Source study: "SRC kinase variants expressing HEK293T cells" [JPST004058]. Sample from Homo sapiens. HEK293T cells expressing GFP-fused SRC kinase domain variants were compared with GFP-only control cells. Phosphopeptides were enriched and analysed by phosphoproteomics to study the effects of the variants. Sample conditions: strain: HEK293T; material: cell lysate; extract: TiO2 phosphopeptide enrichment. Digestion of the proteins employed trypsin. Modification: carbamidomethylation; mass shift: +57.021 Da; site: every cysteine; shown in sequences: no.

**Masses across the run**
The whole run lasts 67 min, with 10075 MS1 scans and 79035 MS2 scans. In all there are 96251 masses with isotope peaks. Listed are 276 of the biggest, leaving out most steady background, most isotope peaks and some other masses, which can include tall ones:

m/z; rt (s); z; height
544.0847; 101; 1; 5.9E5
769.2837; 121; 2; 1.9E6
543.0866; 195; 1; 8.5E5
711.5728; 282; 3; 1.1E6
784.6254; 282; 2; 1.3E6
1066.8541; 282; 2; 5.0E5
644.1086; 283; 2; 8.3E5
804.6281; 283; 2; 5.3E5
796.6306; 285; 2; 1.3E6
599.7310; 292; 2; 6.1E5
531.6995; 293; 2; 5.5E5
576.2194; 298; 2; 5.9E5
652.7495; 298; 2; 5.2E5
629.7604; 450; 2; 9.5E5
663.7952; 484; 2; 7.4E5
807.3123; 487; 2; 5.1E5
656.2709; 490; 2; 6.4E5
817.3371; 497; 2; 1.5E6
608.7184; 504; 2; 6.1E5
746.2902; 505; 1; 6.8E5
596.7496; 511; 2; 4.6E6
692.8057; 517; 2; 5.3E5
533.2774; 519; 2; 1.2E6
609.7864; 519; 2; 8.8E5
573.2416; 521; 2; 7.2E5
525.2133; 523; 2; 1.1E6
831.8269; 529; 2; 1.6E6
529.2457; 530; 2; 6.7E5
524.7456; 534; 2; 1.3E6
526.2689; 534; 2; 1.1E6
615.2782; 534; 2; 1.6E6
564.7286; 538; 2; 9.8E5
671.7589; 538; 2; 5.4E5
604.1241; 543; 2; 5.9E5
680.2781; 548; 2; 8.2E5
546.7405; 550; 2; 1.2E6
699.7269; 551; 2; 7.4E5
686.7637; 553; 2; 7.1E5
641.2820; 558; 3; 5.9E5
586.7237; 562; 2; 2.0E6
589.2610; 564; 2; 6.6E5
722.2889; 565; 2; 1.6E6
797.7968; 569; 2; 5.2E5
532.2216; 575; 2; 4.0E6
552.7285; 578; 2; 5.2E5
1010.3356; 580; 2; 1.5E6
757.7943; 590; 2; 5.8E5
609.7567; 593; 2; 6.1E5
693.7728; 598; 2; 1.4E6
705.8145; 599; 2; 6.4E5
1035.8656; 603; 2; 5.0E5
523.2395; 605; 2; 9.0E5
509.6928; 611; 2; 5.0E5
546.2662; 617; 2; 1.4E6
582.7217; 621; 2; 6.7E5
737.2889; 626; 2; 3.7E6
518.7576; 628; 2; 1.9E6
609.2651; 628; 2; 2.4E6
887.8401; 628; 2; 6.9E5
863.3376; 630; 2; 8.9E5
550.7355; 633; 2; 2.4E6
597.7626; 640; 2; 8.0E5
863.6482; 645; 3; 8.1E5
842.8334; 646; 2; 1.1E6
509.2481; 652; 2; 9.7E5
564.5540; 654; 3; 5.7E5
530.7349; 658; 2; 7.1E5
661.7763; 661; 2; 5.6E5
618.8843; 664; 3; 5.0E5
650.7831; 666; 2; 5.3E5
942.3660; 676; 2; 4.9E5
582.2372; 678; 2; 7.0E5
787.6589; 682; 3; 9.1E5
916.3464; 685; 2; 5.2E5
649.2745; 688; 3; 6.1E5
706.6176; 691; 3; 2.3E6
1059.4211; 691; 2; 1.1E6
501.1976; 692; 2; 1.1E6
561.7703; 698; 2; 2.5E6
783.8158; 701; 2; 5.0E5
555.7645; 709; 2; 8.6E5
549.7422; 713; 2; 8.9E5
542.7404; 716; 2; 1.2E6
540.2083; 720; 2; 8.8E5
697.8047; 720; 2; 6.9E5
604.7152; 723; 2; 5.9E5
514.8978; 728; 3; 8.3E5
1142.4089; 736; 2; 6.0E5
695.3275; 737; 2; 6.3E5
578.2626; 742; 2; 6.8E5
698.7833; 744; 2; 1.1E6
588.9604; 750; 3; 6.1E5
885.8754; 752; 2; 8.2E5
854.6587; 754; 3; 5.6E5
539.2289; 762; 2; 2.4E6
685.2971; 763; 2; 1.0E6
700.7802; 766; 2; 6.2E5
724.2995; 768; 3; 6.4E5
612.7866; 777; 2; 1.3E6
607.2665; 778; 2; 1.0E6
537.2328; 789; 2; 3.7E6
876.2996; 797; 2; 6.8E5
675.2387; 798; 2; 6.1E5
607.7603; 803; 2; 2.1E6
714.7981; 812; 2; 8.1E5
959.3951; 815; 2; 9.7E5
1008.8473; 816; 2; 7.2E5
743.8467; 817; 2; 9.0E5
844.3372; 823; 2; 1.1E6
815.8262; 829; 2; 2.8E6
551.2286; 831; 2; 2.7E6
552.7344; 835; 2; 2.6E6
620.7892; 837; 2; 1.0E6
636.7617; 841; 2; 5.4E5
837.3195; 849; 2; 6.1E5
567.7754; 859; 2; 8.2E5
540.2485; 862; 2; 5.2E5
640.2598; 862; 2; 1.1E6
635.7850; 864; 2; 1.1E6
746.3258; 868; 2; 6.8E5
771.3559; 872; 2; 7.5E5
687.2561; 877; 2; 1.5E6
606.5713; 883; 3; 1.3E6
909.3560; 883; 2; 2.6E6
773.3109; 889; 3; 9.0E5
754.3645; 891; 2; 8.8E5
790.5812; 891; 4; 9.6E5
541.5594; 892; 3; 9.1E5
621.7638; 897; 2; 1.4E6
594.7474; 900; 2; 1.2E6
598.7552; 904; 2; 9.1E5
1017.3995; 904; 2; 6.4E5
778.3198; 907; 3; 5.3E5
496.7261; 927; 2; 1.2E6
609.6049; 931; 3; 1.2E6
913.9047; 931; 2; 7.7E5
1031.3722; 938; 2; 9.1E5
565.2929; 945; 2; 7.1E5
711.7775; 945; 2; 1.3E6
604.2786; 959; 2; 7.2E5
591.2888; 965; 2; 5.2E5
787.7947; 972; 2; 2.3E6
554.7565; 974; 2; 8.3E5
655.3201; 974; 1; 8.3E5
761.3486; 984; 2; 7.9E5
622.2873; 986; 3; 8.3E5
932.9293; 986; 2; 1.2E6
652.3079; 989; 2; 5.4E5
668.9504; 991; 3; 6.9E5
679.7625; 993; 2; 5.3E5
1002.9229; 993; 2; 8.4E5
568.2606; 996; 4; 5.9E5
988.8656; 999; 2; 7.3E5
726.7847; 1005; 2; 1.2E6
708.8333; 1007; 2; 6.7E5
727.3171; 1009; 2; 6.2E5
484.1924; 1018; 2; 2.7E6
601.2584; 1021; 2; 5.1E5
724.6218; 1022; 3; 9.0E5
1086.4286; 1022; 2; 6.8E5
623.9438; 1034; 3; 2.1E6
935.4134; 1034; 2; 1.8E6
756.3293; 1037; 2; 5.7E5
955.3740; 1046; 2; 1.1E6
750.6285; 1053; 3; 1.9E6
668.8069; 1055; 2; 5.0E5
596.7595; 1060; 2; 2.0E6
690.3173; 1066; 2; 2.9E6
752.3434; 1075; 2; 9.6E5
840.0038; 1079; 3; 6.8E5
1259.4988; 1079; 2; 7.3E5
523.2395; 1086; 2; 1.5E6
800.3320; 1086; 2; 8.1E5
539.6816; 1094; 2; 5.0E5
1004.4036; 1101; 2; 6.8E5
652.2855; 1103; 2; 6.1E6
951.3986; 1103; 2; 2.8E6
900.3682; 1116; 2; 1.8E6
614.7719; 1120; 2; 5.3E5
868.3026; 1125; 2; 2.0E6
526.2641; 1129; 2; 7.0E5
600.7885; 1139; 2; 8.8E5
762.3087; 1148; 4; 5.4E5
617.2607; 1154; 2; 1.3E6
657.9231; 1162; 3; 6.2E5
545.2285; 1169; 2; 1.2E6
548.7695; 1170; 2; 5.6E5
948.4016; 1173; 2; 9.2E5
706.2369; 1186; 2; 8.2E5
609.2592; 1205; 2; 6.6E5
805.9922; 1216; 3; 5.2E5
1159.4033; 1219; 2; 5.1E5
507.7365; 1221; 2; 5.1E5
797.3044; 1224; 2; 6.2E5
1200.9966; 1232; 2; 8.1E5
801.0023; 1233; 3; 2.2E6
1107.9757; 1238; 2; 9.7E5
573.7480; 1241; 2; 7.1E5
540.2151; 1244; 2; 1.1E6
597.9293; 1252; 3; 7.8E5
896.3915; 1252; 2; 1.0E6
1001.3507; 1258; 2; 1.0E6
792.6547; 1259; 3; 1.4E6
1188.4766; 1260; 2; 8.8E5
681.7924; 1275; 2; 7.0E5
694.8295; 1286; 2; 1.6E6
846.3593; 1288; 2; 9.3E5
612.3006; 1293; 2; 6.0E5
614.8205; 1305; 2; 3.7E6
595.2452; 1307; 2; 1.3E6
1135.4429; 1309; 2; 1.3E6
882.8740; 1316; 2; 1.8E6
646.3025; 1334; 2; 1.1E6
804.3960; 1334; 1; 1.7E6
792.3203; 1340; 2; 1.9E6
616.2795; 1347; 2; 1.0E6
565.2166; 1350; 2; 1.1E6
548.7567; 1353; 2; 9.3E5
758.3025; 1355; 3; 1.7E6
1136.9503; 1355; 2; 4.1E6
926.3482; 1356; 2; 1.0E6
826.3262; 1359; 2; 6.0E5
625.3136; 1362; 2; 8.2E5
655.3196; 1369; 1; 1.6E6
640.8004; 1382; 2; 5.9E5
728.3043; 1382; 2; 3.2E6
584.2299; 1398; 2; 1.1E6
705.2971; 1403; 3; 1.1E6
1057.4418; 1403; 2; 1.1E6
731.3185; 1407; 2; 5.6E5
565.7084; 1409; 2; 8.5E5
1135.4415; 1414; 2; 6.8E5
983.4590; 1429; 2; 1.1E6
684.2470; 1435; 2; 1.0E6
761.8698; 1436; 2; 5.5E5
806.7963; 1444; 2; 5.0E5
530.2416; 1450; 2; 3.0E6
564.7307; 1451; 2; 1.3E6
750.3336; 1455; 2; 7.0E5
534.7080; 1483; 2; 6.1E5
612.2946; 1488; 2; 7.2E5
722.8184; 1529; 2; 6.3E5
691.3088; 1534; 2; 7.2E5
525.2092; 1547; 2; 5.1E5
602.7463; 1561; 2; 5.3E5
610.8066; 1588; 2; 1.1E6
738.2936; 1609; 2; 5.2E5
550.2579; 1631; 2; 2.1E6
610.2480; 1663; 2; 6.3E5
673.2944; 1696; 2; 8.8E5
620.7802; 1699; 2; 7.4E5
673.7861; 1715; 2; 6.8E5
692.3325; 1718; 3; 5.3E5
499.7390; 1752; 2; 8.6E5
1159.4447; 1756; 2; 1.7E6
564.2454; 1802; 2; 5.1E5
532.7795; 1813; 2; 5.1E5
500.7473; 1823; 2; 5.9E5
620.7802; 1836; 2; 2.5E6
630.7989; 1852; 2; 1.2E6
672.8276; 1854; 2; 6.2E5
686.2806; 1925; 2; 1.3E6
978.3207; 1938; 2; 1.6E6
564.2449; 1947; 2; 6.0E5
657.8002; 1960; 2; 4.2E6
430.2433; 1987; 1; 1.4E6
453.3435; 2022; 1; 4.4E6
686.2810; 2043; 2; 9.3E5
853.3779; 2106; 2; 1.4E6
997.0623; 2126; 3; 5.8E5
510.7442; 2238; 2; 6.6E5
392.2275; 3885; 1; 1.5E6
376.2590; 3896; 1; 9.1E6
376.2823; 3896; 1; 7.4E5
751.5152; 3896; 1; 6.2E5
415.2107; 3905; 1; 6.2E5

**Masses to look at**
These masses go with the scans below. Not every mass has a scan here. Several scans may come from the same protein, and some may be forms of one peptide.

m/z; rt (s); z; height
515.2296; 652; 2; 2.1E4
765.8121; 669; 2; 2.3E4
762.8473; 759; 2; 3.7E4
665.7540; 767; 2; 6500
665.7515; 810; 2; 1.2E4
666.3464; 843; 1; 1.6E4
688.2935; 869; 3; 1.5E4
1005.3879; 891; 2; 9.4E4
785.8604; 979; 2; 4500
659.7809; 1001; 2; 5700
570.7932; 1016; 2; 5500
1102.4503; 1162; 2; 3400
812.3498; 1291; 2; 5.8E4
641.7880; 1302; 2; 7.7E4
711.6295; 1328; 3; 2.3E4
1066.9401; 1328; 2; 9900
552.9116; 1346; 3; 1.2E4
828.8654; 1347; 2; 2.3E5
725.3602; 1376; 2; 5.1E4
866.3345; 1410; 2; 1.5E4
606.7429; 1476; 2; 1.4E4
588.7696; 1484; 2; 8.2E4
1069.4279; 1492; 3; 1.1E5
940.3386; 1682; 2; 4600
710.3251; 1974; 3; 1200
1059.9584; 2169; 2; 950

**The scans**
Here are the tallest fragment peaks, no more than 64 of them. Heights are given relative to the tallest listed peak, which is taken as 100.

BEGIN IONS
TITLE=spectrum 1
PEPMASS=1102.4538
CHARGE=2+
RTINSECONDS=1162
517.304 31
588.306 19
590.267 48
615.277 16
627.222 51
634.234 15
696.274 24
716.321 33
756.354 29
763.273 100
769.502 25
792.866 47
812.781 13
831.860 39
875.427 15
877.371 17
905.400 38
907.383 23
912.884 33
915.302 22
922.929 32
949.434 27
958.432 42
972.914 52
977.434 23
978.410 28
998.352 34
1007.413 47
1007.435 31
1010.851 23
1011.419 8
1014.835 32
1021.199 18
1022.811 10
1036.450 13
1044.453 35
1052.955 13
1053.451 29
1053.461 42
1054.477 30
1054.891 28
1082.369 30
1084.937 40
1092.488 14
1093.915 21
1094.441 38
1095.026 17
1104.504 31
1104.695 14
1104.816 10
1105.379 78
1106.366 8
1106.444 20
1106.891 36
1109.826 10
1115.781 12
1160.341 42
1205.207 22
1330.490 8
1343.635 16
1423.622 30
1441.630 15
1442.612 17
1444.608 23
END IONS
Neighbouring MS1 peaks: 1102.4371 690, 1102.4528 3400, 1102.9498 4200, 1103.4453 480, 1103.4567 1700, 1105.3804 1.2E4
First choice: ASKTAENATS(+79.97)GETLEENEAGD [0.55]; ASKTAENAT(+79.97)SGETLEENEAGD [0.35]
The peaks do not settle the modification site.
What each peak is for the leading candidate: 588.31 -> b6, 634.23 -> y6, 756.35 -> b8-NH3, 763.27 -> y7, 907.38 -> b17++, 922.93 -> b18-H3PO4++, 958.43 -> b19-H3PO4++, 1007.41 -> b19++, 1053.46 -> precursor-H3PO4++, 1093.92 -> precursor-NH3++, 1106.44 -> y10, 1330.49 -> y12, 1343.64 -> b14-H3PO4, 1423.62 -> b14-H2O, 1441.63 -> b14

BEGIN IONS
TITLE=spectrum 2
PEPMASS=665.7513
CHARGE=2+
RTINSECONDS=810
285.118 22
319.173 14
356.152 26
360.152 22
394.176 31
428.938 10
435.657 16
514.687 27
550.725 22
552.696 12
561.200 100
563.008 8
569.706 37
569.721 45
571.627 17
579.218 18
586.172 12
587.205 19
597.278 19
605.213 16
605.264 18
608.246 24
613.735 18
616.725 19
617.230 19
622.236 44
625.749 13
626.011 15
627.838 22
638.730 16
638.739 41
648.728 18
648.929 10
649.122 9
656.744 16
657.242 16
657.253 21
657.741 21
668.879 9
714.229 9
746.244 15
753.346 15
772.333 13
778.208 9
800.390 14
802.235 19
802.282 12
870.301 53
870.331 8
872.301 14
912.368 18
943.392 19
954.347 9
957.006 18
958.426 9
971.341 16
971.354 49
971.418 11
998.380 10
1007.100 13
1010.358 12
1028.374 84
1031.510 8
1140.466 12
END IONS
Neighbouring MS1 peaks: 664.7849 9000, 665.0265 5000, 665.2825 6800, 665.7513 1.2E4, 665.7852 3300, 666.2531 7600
First choice: SSQGTSY(+79.97)DSYR [0.65]; SSQGTSYDSY(+79.97)R [0.15]; SSQGTSYDS(+79.97)YR [0.05]
The peaks do not settle the modification site.
What each peak is for the leading candidate: 285.12 -> b3-H2O, 360.15 -> b4, 435.66 -> y6++, 514.69 -> y8++, 622.24 -> y10++, 656.74 -> precursor-H2O++, 657.24 -> precursor-NH3++, 657.74 -> precursor-NH3++ isotope, 870.30 -> y6, 971.35 -> y7, 1010.36 -> y8-H2O, 1028.37 -> y8

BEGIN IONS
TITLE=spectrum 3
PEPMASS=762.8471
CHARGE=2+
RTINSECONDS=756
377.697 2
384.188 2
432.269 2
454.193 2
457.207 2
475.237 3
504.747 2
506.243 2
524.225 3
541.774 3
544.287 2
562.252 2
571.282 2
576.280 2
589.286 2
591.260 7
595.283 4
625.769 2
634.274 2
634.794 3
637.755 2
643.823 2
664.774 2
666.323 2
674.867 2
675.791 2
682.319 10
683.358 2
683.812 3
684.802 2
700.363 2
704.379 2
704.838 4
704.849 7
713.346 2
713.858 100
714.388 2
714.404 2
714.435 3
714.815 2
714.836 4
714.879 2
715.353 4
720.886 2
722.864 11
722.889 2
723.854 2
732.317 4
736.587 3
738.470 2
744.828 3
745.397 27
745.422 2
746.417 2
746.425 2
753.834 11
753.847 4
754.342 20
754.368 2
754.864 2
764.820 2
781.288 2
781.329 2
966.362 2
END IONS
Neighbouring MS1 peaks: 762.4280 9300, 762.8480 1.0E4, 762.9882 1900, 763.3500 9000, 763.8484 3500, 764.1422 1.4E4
First choice: ASVSGPNS(+79.97)PSETRR [0.98]
What each peak is: 384.19 -> b5-H2O, 432.27 -> y3, 541.77 -> y10-H3PO4++, 544.29 -> y4-NH3, 562.25 -> y9++, 571.28 -> int. PSETR, 595.28 -> b7-H2O, 625.77 -> y11-NH3++, 634.27 -> y11++, 675.79 -> b13++, 682.32 -> b8-H3PO4, 683.81 -> y12++, 713.86 -> precursor-H3PO4++, 745.40 -> y6

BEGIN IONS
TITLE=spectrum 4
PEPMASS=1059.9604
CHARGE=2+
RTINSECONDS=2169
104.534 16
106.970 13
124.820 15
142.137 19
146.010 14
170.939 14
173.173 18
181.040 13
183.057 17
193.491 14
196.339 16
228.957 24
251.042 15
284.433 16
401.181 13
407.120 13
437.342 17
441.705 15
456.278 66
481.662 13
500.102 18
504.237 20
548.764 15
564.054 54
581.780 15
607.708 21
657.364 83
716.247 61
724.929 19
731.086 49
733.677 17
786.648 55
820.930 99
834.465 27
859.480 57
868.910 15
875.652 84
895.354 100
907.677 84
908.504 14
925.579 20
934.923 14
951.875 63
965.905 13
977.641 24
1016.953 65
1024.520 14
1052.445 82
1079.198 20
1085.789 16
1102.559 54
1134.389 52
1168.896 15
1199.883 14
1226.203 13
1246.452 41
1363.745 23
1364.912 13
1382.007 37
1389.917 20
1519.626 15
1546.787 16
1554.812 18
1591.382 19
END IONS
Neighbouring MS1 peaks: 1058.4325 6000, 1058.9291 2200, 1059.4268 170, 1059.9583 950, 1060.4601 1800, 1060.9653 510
First choice: no peptide assigned

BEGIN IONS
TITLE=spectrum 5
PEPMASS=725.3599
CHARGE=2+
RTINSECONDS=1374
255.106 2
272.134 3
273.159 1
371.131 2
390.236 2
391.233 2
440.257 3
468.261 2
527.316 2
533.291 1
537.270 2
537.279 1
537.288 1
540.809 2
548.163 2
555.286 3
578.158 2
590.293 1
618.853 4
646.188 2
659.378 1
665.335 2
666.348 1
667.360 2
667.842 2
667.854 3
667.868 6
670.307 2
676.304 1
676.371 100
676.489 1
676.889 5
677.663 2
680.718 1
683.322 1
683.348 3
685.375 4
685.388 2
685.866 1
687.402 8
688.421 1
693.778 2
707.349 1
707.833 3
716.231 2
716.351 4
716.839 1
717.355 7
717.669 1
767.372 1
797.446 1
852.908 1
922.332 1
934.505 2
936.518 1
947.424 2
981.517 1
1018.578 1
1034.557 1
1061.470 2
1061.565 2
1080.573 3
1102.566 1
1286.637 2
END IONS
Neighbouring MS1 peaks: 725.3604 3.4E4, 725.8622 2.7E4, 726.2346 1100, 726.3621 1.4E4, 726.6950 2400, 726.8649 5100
First choice: DRPVSQPS(+79.97)LVGSK [0.85]; DRPVSQPSLVGS(+79.97)K [0.10]
The peaks do not settle the modification site.
What each peak is for the leading candidate: 255.11 -> b2-NH3, 272.13 -> b2, 273.16 -> y3-H2O, 390.24 -> y4, 468.26 -> b4, 537.28 -> b5-H2O, 540.81 -> y11-H3PO4++, 555.29 -> b5, 618.85 -> y12-H3PO4++, 665.34 -> b6-H2O, 667.84 -> y12++, 670.31 -> y6, 676.37 -> precursor-H3PO4++, 683.35 -> b6, 716.35 -> precursor-H2O++, 716.84 -> precursor-NH3++, 767.37 -> y7, 797.45 -> y8-H3PO4, 1061.57 -> b10-H3PO4

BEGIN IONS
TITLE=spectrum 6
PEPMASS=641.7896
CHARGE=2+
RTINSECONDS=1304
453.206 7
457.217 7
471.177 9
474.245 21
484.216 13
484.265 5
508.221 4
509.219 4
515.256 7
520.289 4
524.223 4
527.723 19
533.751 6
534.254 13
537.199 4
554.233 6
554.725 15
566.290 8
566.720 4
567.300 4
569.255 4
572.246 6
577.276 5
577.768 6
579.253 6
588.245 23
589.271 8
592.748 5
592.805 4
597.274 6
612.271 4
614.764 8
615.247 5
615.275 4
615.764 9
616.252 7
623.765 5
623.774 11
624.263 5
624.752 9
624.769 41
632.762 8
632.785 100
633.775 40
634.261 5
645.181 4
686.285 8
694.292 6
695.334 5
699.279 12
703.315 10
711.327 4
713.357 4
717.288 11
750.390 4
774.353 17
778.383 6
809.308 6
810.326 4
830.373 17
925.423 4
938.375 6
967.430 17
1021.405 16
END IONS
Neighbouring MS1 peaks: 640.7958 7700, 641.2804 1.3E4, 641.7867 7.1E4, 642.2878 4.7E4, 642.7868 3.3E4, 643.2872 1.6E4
First choice: ESVHLETY(+79.97)PK [0.99]
What each peak is: 453.21 -> b4, 484.22 -> y7++, 533.75 -> y8++, 566.29 -> b5, 577.28 -> y9++, 588.25 -> y4, 592.81 -> precursor-H3PO4++, 632.79 -> precursor-H2O++, 695.33 -> b6, 699.28 -> y5-H2O, 717.29 -> y5, 778.38 -> b7-H2O, 830.37 -> y6, 967.43 -> y7, 1021.41 -> b8-H2O

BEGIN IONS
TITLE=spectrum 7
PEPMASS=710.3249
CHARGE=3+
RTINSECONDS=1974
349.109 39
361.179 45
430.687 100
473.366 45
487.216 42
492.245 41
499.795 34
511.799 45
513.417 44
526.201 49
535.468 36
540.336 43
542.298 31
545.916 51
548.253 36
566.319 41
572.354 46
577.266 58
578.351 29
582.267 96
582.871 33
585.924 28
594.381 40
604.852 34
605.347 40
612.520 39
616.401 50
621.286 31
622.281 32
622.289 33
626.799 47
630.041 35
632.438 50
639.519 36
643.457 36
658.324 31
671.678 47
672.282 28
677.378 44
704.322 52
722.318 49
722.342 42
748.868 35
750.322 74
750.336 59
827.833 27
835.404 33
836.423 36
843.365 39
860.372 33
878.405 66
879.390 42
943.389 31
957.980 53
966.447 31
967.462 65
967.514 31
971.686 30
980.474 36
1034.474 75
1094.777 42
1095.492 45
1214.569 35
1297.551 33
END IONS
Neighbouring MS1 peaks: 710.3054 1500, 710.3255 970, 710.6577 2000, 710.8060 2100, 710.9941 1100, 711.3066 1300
First choice: RTST(+79.97)PVIMEGVQEETDTR [0.50]; RTS(+79.97)TPVIMEGVQEETDTR [0.30]; RT(+79.97)STPVIMEGVQEETDTR [0.15]
The peaks do not settle the modification site.
What each peak is for the leading candidate: 430.69 -> y7-H2O++, 492.25 -> y4, 526.20 -> b4, 548.25 -> b9++, 582.27 -> y10++, 621.29 -> y5, 704.32 -> y12++, 722.32 -> b6, 750.32 -> y6, 835.40 -> b7, 860.37 -> y7-H2O, 878.41 -> b16-H3PO4++, 966.45 -> b8, 1034.47 -> y9, 1095.49 -> b9

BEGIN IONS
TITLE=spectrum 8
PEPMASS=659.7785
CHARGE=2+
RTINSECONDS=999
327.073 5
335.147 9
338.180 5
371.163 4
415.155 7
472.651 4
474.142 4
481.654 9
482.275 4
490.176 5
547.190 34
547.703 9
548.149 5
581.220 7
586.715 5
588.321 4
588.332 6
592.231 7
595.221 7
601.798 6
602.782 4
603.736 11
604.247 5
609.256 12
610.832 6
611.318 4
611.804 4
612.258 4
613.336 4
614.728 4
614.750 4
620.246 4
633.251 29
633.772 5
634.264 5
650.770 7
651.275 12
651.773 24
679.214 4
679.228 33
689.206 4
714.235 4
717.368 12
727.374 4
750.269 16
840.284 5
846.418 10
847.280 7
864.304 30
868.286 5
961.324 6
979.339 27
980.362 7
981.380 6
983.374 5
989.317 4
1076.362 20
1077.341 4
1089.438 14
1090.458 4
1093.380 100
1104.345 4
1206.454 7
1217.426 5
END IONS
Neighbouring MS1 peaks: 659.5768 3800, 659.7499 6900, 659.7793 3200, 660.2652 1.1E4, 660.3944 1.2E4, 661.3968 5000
First choice: TQY(+79.97)EEHIYR [0.90]
What each peak is: 338.18 -> y2, 588.32 -> y4, 609.26 -> y8++, 650.77 -> precursor-H2O++, 651.28 -> precursor-NH3++, 717.37 -> y5, 846.42 -> y6, 868.29 -> b6, 981.38 -> b7, 1089.44 -> y7

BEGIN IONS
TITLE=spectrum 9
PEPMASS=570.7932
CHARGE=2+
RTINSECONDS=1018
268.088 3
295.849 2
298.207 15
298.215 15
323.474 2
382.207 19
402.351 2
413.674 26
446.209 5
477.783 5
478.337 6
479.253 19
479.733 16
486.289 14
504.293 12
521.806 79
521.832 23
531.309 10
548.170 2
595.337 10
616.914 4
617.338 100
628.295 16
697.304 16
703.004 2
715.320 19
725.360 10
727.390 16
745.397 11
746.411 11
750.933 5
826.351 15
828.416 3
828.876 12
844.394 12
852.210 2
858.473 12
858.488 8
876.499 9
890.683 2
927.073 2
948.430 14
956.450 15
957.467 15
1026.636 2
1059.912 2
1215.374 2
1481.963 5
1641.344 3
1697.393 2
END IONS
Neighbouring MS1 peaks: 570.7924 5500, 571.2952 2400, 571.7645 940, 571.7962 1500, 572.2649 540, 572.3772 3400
First choice: ALLQSSAS(+79.97)RK [0.55]; ALLQSS(+79.97)ASRK [0.25]
The peaks do not settle the modification site.
What each peak is for the leading candidate: 298.22 -> b3, 413.67 -> y7-NH3++, 486.29 -> y9-H3PO4++, 521.81 -> precursor-H3PO4++, 617.34 -> y6-H3PO4, 697.30 -> y6-H2O, 715.32 -> y6, 745.40 -> y7-H3PO4, 826.35 -> y7-NH3, 858.47 -> y8-H3PO4, 956.45 -> y8

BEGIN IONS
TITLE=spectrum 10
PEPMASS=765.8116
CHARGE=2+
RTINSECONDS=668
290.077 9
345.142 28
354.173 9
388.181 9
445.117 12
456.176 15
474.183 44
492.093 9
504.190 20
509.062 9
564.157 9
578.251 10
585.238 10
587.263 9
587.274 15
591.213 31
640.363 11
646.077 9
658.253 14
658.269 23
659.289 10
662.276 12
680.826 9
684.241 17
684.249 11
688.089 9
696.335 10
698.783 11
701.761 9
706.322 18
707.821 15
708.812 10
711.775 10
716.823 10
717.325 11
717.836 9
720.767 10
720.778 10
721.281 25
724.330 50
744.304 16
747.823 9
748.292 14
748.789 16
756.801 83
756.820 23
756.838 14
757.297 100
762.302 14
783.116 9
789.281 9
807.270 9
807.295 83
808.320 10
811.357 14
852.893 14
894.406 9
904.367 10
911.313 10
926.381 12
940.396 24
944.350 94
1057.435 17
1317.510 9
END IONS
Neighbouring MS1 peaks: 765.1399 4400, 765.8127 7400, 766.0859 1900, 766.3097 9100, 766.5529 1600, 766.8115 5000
First choice: TNEEIHSESY(+79.97)NK [0.99]
What each peak is: 345.14 -> b3, 456.18 -> b4-H2O, 474.18 -> b4, 504.19 -> y3, 585.24 -> y9-NH3++, 587.26 -> b5, 591.21 -> y4, 658.27 -> y10++, 684.24 -> b11-NH3++, 696.34 -> a6, 706.32 -> b6-H2O, 716.82 -> precursor-H3PO4++, 717.33 -> precursor-H3PO4++ isotope, 724.33 -> b6, 756.80 -> precursor-H2O++, 757.30 -> precursor-NH3++, 789.28 -> y6-H2O, 807.30 -> y6, 811.36 -> b7, 940.40 -> b8, 944.35 -> y7, 1057.44 -> y8

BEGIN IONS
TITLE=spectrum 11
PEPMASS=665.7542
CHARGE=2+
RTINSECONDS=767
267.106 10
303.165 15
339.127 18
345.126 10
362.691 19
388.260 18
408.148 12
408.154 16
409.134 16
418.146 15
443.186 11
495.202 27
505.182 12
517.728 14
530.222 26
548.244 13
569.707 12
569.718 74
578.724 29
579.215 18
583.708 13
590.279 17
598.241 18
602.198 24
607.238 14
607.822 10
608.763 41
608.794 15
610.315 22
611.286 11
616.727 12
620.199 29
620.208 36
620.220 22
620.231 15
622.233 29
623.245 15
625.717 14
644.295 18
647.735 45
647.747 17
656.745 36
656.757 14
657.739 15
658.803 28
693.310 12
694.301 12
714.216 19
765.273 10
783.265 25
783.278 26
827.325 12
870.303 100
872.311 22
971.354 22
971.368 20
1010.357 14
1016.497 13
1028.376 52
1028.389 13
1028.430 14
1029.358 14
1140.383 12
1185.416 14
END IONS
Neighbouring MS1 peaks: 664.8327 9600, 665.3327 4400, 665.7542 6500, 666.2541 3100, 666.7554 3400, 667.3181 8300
First choice: SSQGTSYDSY(+79.97)R [0.99]
What each peak is: 418.15 -> y2, 443.19 -> b5-H2O, 505.18 -> y3, 530.22 -> b6-H2O, 569.72 -> y9-H2O++, 578.72 -> y9++, 602.20 -> y4-H2O, 620.21 -> y4, 622.23 -> y10++, 656.75 -> precursor-H2O++, 765.27 -> y5-H2O, 783.27 -> y5, 870.30 -> y6, 971.35 -> y7, 1010.36 -> y8-H2O, 1028.38 -> y8

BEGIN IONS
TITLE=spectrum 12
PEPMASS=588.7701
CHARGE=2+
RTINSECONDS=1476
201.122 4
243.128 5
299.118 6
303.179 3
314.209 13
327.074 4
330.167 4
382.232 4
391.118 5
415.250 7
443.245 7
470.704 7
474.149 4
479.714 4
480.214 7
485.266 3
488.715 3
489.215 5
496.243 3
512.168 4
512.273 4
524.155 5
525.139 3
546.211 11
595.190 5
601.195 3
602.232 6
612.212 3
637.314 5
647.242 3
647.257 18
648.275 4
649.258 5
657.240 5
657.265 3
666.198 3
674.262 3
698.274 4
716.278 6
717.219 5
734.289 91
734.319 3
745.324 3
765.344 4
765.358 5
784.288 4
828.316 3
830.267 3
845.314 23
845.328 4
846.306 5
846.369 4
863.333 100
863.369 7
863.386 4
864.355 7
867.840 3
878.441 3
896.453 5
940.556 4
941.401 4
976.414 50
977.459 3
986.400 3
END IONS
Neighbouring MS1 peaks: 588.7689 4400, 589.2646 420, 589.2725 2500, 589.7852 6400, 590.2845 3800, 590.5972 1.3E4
First choice: SLLESTY(+79.97)QR [0.99]
What each peak is: 201.12 -> b2, 303.18 -> y2, 314.21 -> b3, 330.17 -> int. LES, 443.25 -> b4, 479.71 -> y7-H2O++, 488.72 -> y7++, 512.27 -> b5-H2O, 546.21 -> y3, 647.26 -> y4, 716.28 -> y5-H2O, 734.29 -> y5, 845.31 -> y6-H2O, 846.31 -> y6-NH3, 863.33 -> y6, 976.41 -> y7

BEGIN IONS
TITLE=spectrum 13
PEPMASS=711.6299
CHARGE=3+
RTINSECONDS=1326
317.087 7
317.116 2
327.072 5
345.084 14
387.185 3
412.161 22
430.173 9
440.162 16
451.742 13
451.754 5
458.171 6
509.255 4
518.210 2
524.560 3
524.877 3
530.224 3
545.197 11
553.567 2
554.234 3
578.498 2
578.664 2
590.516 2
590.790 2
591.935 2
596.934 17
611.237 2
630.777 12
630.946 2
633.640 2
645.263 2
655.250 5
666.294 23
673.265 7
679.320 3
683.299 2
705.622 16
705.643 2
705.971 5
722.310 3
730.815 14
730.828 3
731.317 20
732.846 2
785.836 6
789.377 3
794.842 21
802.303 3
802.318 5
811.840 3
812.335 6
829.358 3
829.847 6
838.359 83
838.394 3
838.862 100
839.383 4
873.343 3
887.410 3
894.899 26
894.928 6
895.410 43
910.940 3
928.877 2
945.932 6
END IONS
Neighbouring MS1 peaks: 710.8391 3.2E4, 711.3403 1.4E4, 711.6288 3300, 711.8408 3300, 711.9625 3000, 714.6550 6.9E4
First choice: Y(+79.97)TISQEAY(+79.97)DQRQDTVR [0.99]
What each peak is: 317.09 -> a2, 327.07 -> b2-H2O, 345.08 -> b2, 430.17 -> a3, 440.16 -> b3-H2O, 451.74 -> y7++, 458.17 -> b3, 509.26 -> y8++, 545.20 -> b4, 596.93 -> y14+++, 630.78 -> y9++, 645.26 -> a5, 655.25 -> b5-H2O, 666.29 -> y10++, 673.27 -> b5, 705.62 -> precursor-H2O+++, 722.31 -> y11-NH3++, 730.82 -> y11++, 731.32 -> y11++ isotope, 785.84 -> y12-H2O++, 794.84 -> y12++, 802.30 -> b6, 829.36 -> y13-H2O++, 829.85 -> y13-NH3++, 838.36 -> y13++, 838.86 -> y13++ isotope, 873.34 -> b7, 894.90 -> y14++

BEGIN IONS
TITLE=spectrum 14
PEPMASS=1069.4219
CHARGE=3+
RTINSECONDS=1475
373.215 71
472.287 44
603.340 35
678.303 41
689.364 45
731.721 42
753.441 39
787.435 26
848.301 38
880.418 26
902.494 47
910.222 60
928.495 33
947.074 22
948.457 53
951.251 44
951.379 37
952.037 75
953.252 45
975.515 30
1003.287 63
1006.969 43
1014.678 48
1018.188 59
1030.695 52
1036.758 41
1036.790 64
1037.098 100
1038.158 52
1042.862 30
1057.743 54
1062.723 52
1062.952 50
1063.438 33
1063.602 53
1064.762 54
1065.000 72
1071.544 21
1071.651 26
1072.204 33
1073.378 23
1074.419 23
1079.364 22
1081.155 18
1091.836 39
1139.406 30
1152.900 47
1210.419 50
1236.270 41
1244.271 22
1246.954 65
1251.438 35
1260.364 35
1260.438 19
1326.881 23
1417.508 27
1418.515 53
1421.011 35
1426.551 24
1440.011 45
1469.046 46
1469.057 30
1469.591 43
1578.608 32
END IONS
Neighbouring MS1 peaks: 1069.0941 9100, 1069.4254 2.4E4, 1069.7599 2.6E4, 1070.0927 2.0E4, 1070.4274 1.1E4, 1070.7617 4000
First choice: KVTSPSSSSSSSSS(+79.97)DSES(+79.97)DDEADVSEVTPR [0.15]; KVTSPSSSSSSSS(+79.97)SDSES(+79.97)DDEADVSEVTPR [0.15]; KVTSPSSSSSSSSSDS(+79.97)ES(+79.97)DDEADVSEVTPR [0.10]; KVTSPSSSSSS(+79.97)SSSDSES(+79.97)DDEADVSEVTPR [0.05]
The peaks do not settle the modification site.
What each peak is for the leading candidate: 373.22 -> y3, 472.29 -> y4, 787.44 -> y7, 948.46 -> b10, 1036.76 -> precursor-H3PO4+++, 1037.10 -> precursor-H3PO4+++ isotope, 1042.86 -> y18++, 1152.90 -> b22++, 1210.42 -> b23++, 1251.44 -> b24-NH3++, 1260.44 -> y23++, 1417.51 -> b27++, 1578.61 -> b16

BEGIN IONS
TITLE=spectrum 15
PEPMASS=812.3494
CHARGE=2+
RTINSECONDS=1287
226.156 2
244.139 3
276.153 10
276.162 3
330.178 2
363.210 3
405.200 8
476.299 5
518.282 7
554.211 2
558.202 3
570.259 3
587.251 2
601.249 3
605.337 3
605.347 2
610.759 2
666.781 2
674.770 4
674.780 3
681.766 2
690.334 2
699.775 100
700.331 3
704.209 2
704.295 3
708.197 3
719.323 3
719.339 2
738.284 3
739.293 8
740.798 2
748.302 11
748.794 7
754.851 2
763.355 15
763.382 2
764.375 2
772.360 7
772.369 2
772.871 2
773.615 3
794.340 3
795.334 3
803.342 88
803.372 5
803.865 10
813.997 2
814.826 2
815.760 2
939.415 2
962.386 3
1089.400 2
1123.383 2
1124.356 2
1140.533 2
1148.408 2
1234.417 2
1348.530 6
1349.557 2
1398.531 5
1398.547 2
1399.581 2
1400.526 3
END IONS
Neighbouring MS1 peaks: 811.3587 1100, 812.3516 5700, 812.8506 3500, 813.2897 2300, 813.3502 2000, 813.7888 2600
First choice: KPHIY(+79.97)Y(+79.97)GSLEEK [0.90]; KPHIY(+79.97)YGS(+79.97)LEEK [0.05]
The peaks do not settle the modification site.
What each peak is for the leading candidate: 226.16 -> b2, 276.15 -> y2, 363.21 -> b3, 405.20 -> y3, 476.30 -> b4, 518.28 -> y4, 601.25 -> b9-H2O++, 674.77 -> b10++, 699.78 -> y10++, 719.32 -> b5, 739.29 -> b11++, 748.30 -> y11++, 763.36 -> precursor-H3PO4++, 803.34 -> precursor-H2O++, 1089.40 -> b8-NH3, 1148.41 -> y8, 1348.53 -> b10, 1398.53 -> y10

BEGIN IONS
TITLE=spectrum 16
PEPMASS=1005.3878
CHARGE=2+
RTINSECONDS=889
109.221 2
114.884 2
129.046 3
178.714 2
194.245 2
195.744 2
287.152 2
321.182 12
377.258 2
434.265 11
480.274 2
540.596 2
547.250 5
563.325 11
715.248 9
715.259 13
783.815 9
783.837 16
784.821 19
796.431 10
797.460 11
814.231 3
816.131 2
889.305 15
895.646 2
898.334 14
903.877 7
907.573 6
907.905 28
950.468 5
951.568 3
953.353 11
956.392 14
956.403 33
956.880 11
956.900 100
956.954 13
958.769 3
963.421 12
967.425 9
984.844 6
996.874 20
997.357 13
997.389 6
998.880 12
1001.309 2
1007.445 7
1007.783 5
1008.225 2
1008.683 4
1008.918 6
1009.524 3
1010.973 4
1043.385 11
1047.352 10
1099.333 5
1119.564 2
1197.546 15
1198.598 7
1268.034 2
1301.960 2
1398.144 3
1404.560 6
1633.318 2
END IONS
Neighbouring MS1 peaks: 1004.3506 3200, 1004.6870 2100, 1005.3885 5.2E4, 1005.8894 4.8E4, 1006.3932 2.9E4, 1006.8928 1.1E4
First choice: DVDDGSGS(+79.97)PHS(+79.97)PHQLSSK [0.75]; DVDDGS(+79.97)GSPHS(+79.97)PHQLSSK [0.15]
The peaks do not settle the modification site.
What each peak is for the leading candidate: 321.18 -> y3, 434.27 -> y4, 715.25 -> b8-H3PO4, 796.43 -> y7, 898.33 -> y16++, 956.39 -> precursor-H3PO4++, 963.42 -> y8, 996.87 -> precursor-NH3++, 1047.35 -> b10, 1197.55 -> y10, 1404.56 -> y12-NH3

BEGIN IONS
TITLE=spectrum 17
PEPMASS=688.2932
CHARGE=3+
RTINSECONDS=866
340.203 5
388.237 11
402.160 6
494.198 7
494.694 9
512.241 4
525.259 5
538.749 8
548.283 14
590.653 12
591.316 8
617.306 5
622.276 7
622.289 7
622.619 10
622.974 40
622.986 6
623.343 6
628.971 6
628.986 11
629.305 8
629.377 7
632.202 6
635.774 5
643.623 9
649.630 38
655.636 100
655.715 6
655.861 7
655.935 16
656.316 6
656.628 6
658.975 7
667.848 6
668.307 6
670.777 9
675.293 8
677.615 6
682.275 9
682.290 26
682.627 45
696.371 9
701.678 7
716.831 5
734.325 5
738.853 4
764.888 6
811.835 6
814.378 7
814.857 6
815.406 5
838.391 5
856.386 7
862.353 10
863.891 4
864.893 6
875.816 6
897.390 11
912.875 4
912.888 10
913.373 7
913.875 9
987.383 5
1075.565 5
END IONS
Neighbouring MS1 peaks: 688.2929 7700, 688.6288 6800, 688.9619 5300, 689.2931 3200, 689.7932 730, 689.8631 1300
First choice: DDVAPESGDTT(+79.97)VKKPES(+79.97)K [0.45]; DDVAPESGDT(+79.97)TVKKPES(+79.97)K [0.10]
The peaks do not settle the modification site.
What each peak is for the leading candidate: 538.75 -> y8++, 655.64 -> precursor-H3PO4+++, 668.31 -> y5, 675.29 -> y11++, 682.29 -> precursor-H2O+++, 682.63 -> precursor-NH3+++, 987.38 -> b10

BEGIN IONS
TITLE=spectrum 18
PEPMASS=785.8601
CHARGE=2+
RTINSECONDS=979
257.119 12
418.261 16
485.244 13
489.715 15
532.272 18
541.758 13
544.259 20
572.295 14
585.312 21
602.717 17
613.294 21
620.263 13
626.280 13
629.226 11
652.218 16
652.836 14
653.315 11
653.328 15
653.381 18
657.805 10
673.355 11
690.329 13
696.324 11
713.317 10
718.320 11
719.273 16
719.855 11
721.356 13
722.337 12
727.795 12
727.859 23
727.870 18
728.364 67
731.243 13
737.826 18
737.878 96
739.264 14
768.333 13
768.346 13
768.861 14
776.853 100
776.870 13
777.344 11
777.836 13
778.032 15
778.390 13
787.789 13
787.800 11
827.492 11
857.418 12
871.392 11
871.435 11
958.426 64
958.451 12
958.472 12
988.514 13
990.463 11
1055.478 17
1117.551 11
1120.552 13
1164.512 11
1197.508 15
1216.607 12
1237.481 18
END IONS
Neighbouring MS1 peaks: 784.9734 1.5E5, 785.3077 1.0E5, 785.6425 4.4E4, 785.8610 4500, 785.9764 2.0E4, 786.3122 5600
First choice: QQVEQSSAS(+79.97)QTGIK [0.85]; QQVEQSSASQT(+79.97)GIK [0.05]; QQVEQSS(+79.97)ASQTGIK [0.05]
The peaks do not settle the modification site.
What each peak is for the leading candidate: 257.12 -> b2, 418.26 -> y4, 485.24 -> b4, 613.29 -> b5, 657.81 -> y12++, 713.32 -> y6, 776.85 -> precursor-H2O++, 777.34 -> precursor-NH3++, 871.39 -> y8, 958.43 -> y9, 988.51 -> y10-H3PO4, 1055.48 -> b10-H3PO4, 1117.55 -> y11-H3PO4, 1197.51 -> y11-H2O, 1216.61 -> y12-H3PO4, 1237.48 -> b11-NH3

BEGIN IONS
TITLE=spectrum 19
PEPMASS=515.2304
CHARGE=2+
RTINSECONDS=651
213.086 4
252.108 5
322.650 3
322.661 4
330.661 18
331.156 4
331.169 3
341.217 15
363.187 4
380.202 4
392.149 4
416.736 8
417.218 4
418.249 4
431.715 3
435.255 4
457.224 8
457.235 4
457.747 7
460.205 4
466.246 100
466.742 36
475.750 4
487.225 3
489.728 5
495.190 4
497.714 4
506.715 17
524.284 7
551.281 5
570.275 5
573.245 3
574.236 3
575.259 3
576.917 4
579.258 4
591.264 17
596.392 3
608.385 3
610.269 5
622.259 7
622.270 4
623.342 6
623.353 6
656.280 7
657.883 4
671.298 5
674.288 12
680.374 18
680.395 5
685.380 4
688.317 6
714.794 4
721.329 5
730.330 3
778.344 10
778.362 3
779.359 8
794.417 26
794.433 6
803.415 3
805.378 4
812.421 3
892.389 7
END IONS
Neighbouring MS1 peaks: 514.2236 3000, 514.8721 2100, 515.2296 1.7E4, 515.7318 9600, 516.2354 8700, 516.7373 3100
First choice: HNGVGGS(+79.97)PPK [0.99]
What each peak is: 252.11 -> b2, 341.22 -> y3, 506.72 -> precursor-NH3++, 524.28 -> y6-H3PO4, 591.26 -> b7-H3PO4, 622.26 -> y6, 623.35 -> y7-H3PO4, 680.37 -> y8-H3PO4, 688.32 -> b8-H3PO4, 721.33 -> y7, 778.34 -> y8, 794.42 -> y9-H3PO4, 892.39 -> y9

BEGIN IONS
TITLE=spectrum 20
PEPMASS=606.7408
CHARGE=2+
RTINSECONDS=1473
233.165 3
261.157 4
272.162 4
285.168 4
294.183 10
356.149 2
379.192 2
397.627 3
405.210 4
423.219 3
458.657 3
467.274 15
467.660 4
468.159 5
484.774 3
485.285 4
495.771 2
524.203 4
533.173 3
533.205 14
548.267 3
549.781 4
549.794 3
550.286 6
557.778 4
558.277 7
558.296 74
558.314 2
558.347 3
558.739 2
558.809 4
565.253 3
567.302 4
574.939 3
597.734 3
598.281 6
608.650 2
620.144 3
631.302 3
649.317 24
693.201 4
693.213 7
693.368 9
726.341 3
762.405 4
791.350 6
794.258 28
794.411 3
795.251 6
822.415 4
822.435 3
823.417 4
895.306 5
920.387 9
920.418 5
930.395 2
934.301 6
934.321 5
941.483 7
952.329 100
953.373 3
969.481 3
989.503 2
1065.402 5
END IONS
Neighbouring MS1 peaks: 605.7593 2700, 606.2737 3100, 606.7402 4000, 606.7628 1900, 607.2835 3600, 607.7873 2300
First choice: FLGTTCY(+79.97)DR [0.99]
What each peak is: 233.17 -> a2, 261.16 -> b2, 272.16 -> int. LGT, 397.63 -> y5++, 467.66 -> y7-H2O++, 468.16 -> y7-NH3++, 524.20 -> y8-H2O++, 533.17 -> y3, 533.21 -> y8++, 597.73 -> precursor-H2O++, 693.20 -> y4, 794.26 -> y5, 895.31 -> y6, 934.32 -> y7-H2O, 952.33 -> y7, 1065.40 -> y8

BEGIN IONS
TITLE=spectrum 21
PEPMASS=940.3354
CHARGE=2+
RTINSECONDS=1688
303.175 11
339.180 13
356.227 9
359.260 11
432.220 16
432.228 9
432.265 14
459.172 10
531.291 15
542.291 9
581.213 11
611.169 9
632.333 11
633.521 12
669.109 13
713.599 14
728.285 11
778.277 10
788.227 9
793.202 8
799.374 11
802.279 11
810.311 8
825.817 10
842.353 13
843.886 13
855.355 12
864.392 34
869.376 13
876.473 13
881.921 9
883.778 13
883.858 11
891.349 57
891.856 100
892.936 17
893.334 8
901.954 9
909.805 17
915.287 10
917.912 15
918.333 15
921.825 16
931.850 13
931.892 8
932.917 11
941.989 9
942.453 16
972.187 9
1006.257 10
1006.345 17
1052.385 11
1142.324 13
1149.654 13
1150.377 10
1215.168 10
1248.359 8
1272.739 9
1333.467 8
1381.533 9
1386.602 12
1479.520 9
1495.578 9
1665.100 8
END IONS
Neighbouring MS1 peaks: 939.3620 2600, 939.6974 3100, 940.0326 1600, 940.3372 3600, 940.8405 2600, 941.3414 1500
First choice: YYS(+79.97)DS(+79.97)DDELTVEQR [0.65]; YY(+79.97)SDS(+79.97)DDELTVEQR [0.10]; Y(+79.97)YSDS(+79.97)DDELTVEQR [0.05]
The peaks do not settle the modification site.
What each peak is for the leading candidate: 303.18 -> y2, 432.22 -> y3, 531.29 -> y4, 632.33 -> y5, 728.29 -> y12-H3PO4++, 793.20 -> b6-H3PO4, 891.35 -> precursor-H3PO4++, 891.86 -> precursor-H3PO4++ isotope, 1150.38 -> b9-H3PO4, 1248.36 -> b9, 1479.52 -> b12-H3PO4

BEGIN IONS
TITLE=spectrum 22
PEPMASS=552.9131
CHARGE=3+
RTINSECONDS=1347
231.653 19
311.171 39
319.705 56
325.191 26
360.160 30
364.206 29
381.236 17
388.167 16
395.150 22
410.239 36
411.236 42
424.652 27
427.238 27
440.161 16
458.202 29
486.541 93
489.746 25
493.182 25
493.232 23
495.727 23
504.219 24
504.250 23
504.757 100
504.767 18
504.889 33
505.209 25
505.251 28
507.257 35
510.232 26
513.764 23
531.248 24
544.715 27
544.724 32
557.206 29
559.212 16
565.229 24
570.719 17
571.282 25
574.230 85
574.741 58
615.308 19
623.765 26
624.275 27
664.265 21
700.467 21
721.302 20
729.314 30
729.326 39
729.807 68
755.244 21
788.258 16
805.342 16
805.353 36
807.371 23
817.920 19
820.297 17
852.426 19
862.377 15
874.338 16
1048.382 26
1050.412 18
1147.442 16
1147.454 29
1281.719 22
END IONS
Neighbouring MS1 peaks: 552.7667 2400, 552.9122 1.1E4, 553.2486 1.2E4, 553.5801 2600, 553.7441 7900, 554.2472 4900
First choice: GAAPNVVY(+79.97)TY(+79.97)TGKR [0.90]
What each peak is: 486.54 -> y11+++, 493.23 -> b6-NH3, 565.23 -> y8-H2O++, 574.23 -> y8++, 623.77 -> y9++, 729.31 -> y11++, 805.35 -> y6, 1048.38 -> y7, 1147.45 -> y8

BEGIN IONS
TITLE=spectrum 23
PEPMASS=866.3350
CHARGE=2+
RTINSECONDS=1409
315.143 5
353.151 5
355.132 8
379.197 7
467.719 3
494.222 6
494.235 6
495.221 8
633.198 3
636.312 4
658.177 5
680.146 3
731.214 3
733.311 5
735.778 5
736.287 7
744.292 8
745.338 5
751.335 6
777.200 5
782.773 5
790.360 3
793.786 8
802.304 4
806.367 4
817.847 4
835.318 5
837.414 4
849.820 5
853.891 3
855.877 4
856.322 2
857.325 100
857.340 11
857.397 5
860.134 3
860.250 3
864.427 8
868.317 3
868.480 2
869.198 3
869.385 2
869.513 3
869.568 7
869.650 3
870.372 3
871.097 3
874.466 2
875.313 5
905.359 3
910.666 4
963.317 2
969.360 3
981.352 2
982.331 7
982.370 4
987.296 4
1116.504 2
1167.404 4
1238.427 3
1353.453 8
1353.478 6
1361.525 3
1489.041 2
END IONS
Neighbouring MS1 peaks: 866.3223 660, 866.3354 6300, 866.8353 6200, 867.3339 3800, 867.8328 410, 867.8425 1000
First choice: EDQY(+79.97)DHLDAADMTK [0.99]
What each peak is: 379.20 -> y3, 494.22 -> y4, 636.31 -> y6, 733.31 -> y7-H2O, 735.78 -> y12-NH3++, 744.29 -> y12++, 751.34 -> y7, 857.33 -> precursor-H2O++, 864.43 -> y8, 963.32 -> b7-H2O, 981.35 -> b7, 1116.50 -> y10, 1167.40 -> b9, 1238.43 -> b10, 1353.45 -> b11

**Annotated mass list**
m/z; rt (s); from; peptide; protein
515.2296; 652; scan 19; HNGVGGS(+79.97)PPK; SIN3A
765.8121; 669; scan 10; TNEEIHSESY(+79.97)NK; BOD1L1
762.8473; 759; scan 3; ASVSGPNS(+79.97)PSETRR; MID1
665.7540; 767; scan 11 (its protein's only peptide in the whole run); SSQGTSYDSY(+79.97)R; GEMIN4 (rests on one peptide)
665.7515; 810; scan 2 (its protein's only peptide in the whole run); SSQGTSY(+79.97)DSYR (site uncertain); GEMIN4 (rests on one peptide)
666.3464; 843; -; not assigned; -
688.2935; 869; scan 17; DDVAPESGDTT(+79.97)VKKPES(+79.97)K (only a guess); RSL1D1, if the peptide is right
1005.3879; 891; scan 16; DVDDGSGS(+79.97)PHS(+79.97)PHQLSSK (site uncertain); WNK1
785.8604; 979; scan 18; QQVEQSSAS(+79.97)QTGIK (site uncertain); WNK1
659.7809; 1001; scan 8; TQY(+79.97)EEHIYR; SIN3A
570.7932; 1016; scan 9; ALLQSSAS(+79.97)RK (site uncertain); PA2G4
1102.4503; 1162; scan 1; ASKTAENATS(+79.97)GETLEENEAGD (site uncertain); PA2G4
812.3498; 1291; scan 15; KPHIY(+79.97)Y(+79.97)GSLEEK (site uncertain); PRPF4
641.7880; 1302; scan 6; ESVHLETY(+79.97)PK; SIN3A
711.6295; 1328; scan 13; Y(+79.97)TISQEAY(+79.97)DQRQDTVR; TBCB
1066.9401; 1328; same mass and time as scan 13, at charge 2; Y(+79.97)TISQEAY(+79.97)DQRQDTVR; TBCB
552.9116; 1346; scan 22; GAAPNVVY(+79.97)TY(+79.97)TGKR; CPSF6
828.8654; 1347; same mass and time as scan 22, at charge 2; GAAPNVVY(+79.97)TY(+79.97)TGKR; CPSF6
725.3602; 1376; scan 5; DRPVSQPS(+79.97)LVGSK (site uncertain); WNK1
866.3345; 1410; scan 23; EDQY(+79.97)DHLDAADMTK; HSPA4
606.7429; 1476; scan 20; FLGTTCY(+79.97)DR; PRPF4
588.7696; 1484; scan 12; SLLESTY(+79.97)QR; SIN3A
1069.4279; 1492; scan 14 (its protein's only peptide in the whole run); KVTSPSSSSSSSSS(+79.97)DSES(+79.97)DDEADVSEVTPR (only a guess); NDUFV3, if the peptide is right (rests on one peptide)
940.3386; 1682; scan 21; YYS(+79.97)DS(+79.97)DDELTVEQR (uncertain); BOD1L1, if the peptide is right
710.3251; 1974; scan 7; RTST(+79.97)PVIMEGVQEETDTR (site uncertain); BOD1L1
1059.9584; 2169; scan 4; not assigned; -

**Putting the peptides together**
- Scans 1 and 9: 2 peptides of Proliferation-associated protein 2G4 (PA2G4, Q9UQ80). These scans cover residues 356-365 and 374-394 of its 394 residues.
- Scans 5, 16 and 18: 3 peptides of Serine/threonine-protein kinase WNK1 (WNK1, Q9H4A3). These scans cover residues 163-175, 591-604 and 2022-2039 of its 2382 residues.
- Scans 6, 8, 12 and 19: 4 peptides of Paired amphipathic helix protein Sin3a (SIN3A, Q96ST3). These scans cover residues 526-535, 603-611, 854-863 and 1044-1052 of its 1273 residues.
- Scans 7 and 10: 2 peptides of Biorientation of chromosomes in cell division protein 1-like 1 (BOD1L1, Q8NFC6). These scans cover residues 657-674 and 2724-2735 of its 3051 residues. Scan 21 may belong here too.
- Scans 15 and 20: 2 peptides of U4/U6 small nuclear ribonucleoprotein Prp4 (PRPF4, O43172). These scans cover residues 27-38 and 337-345 of its 522 residues.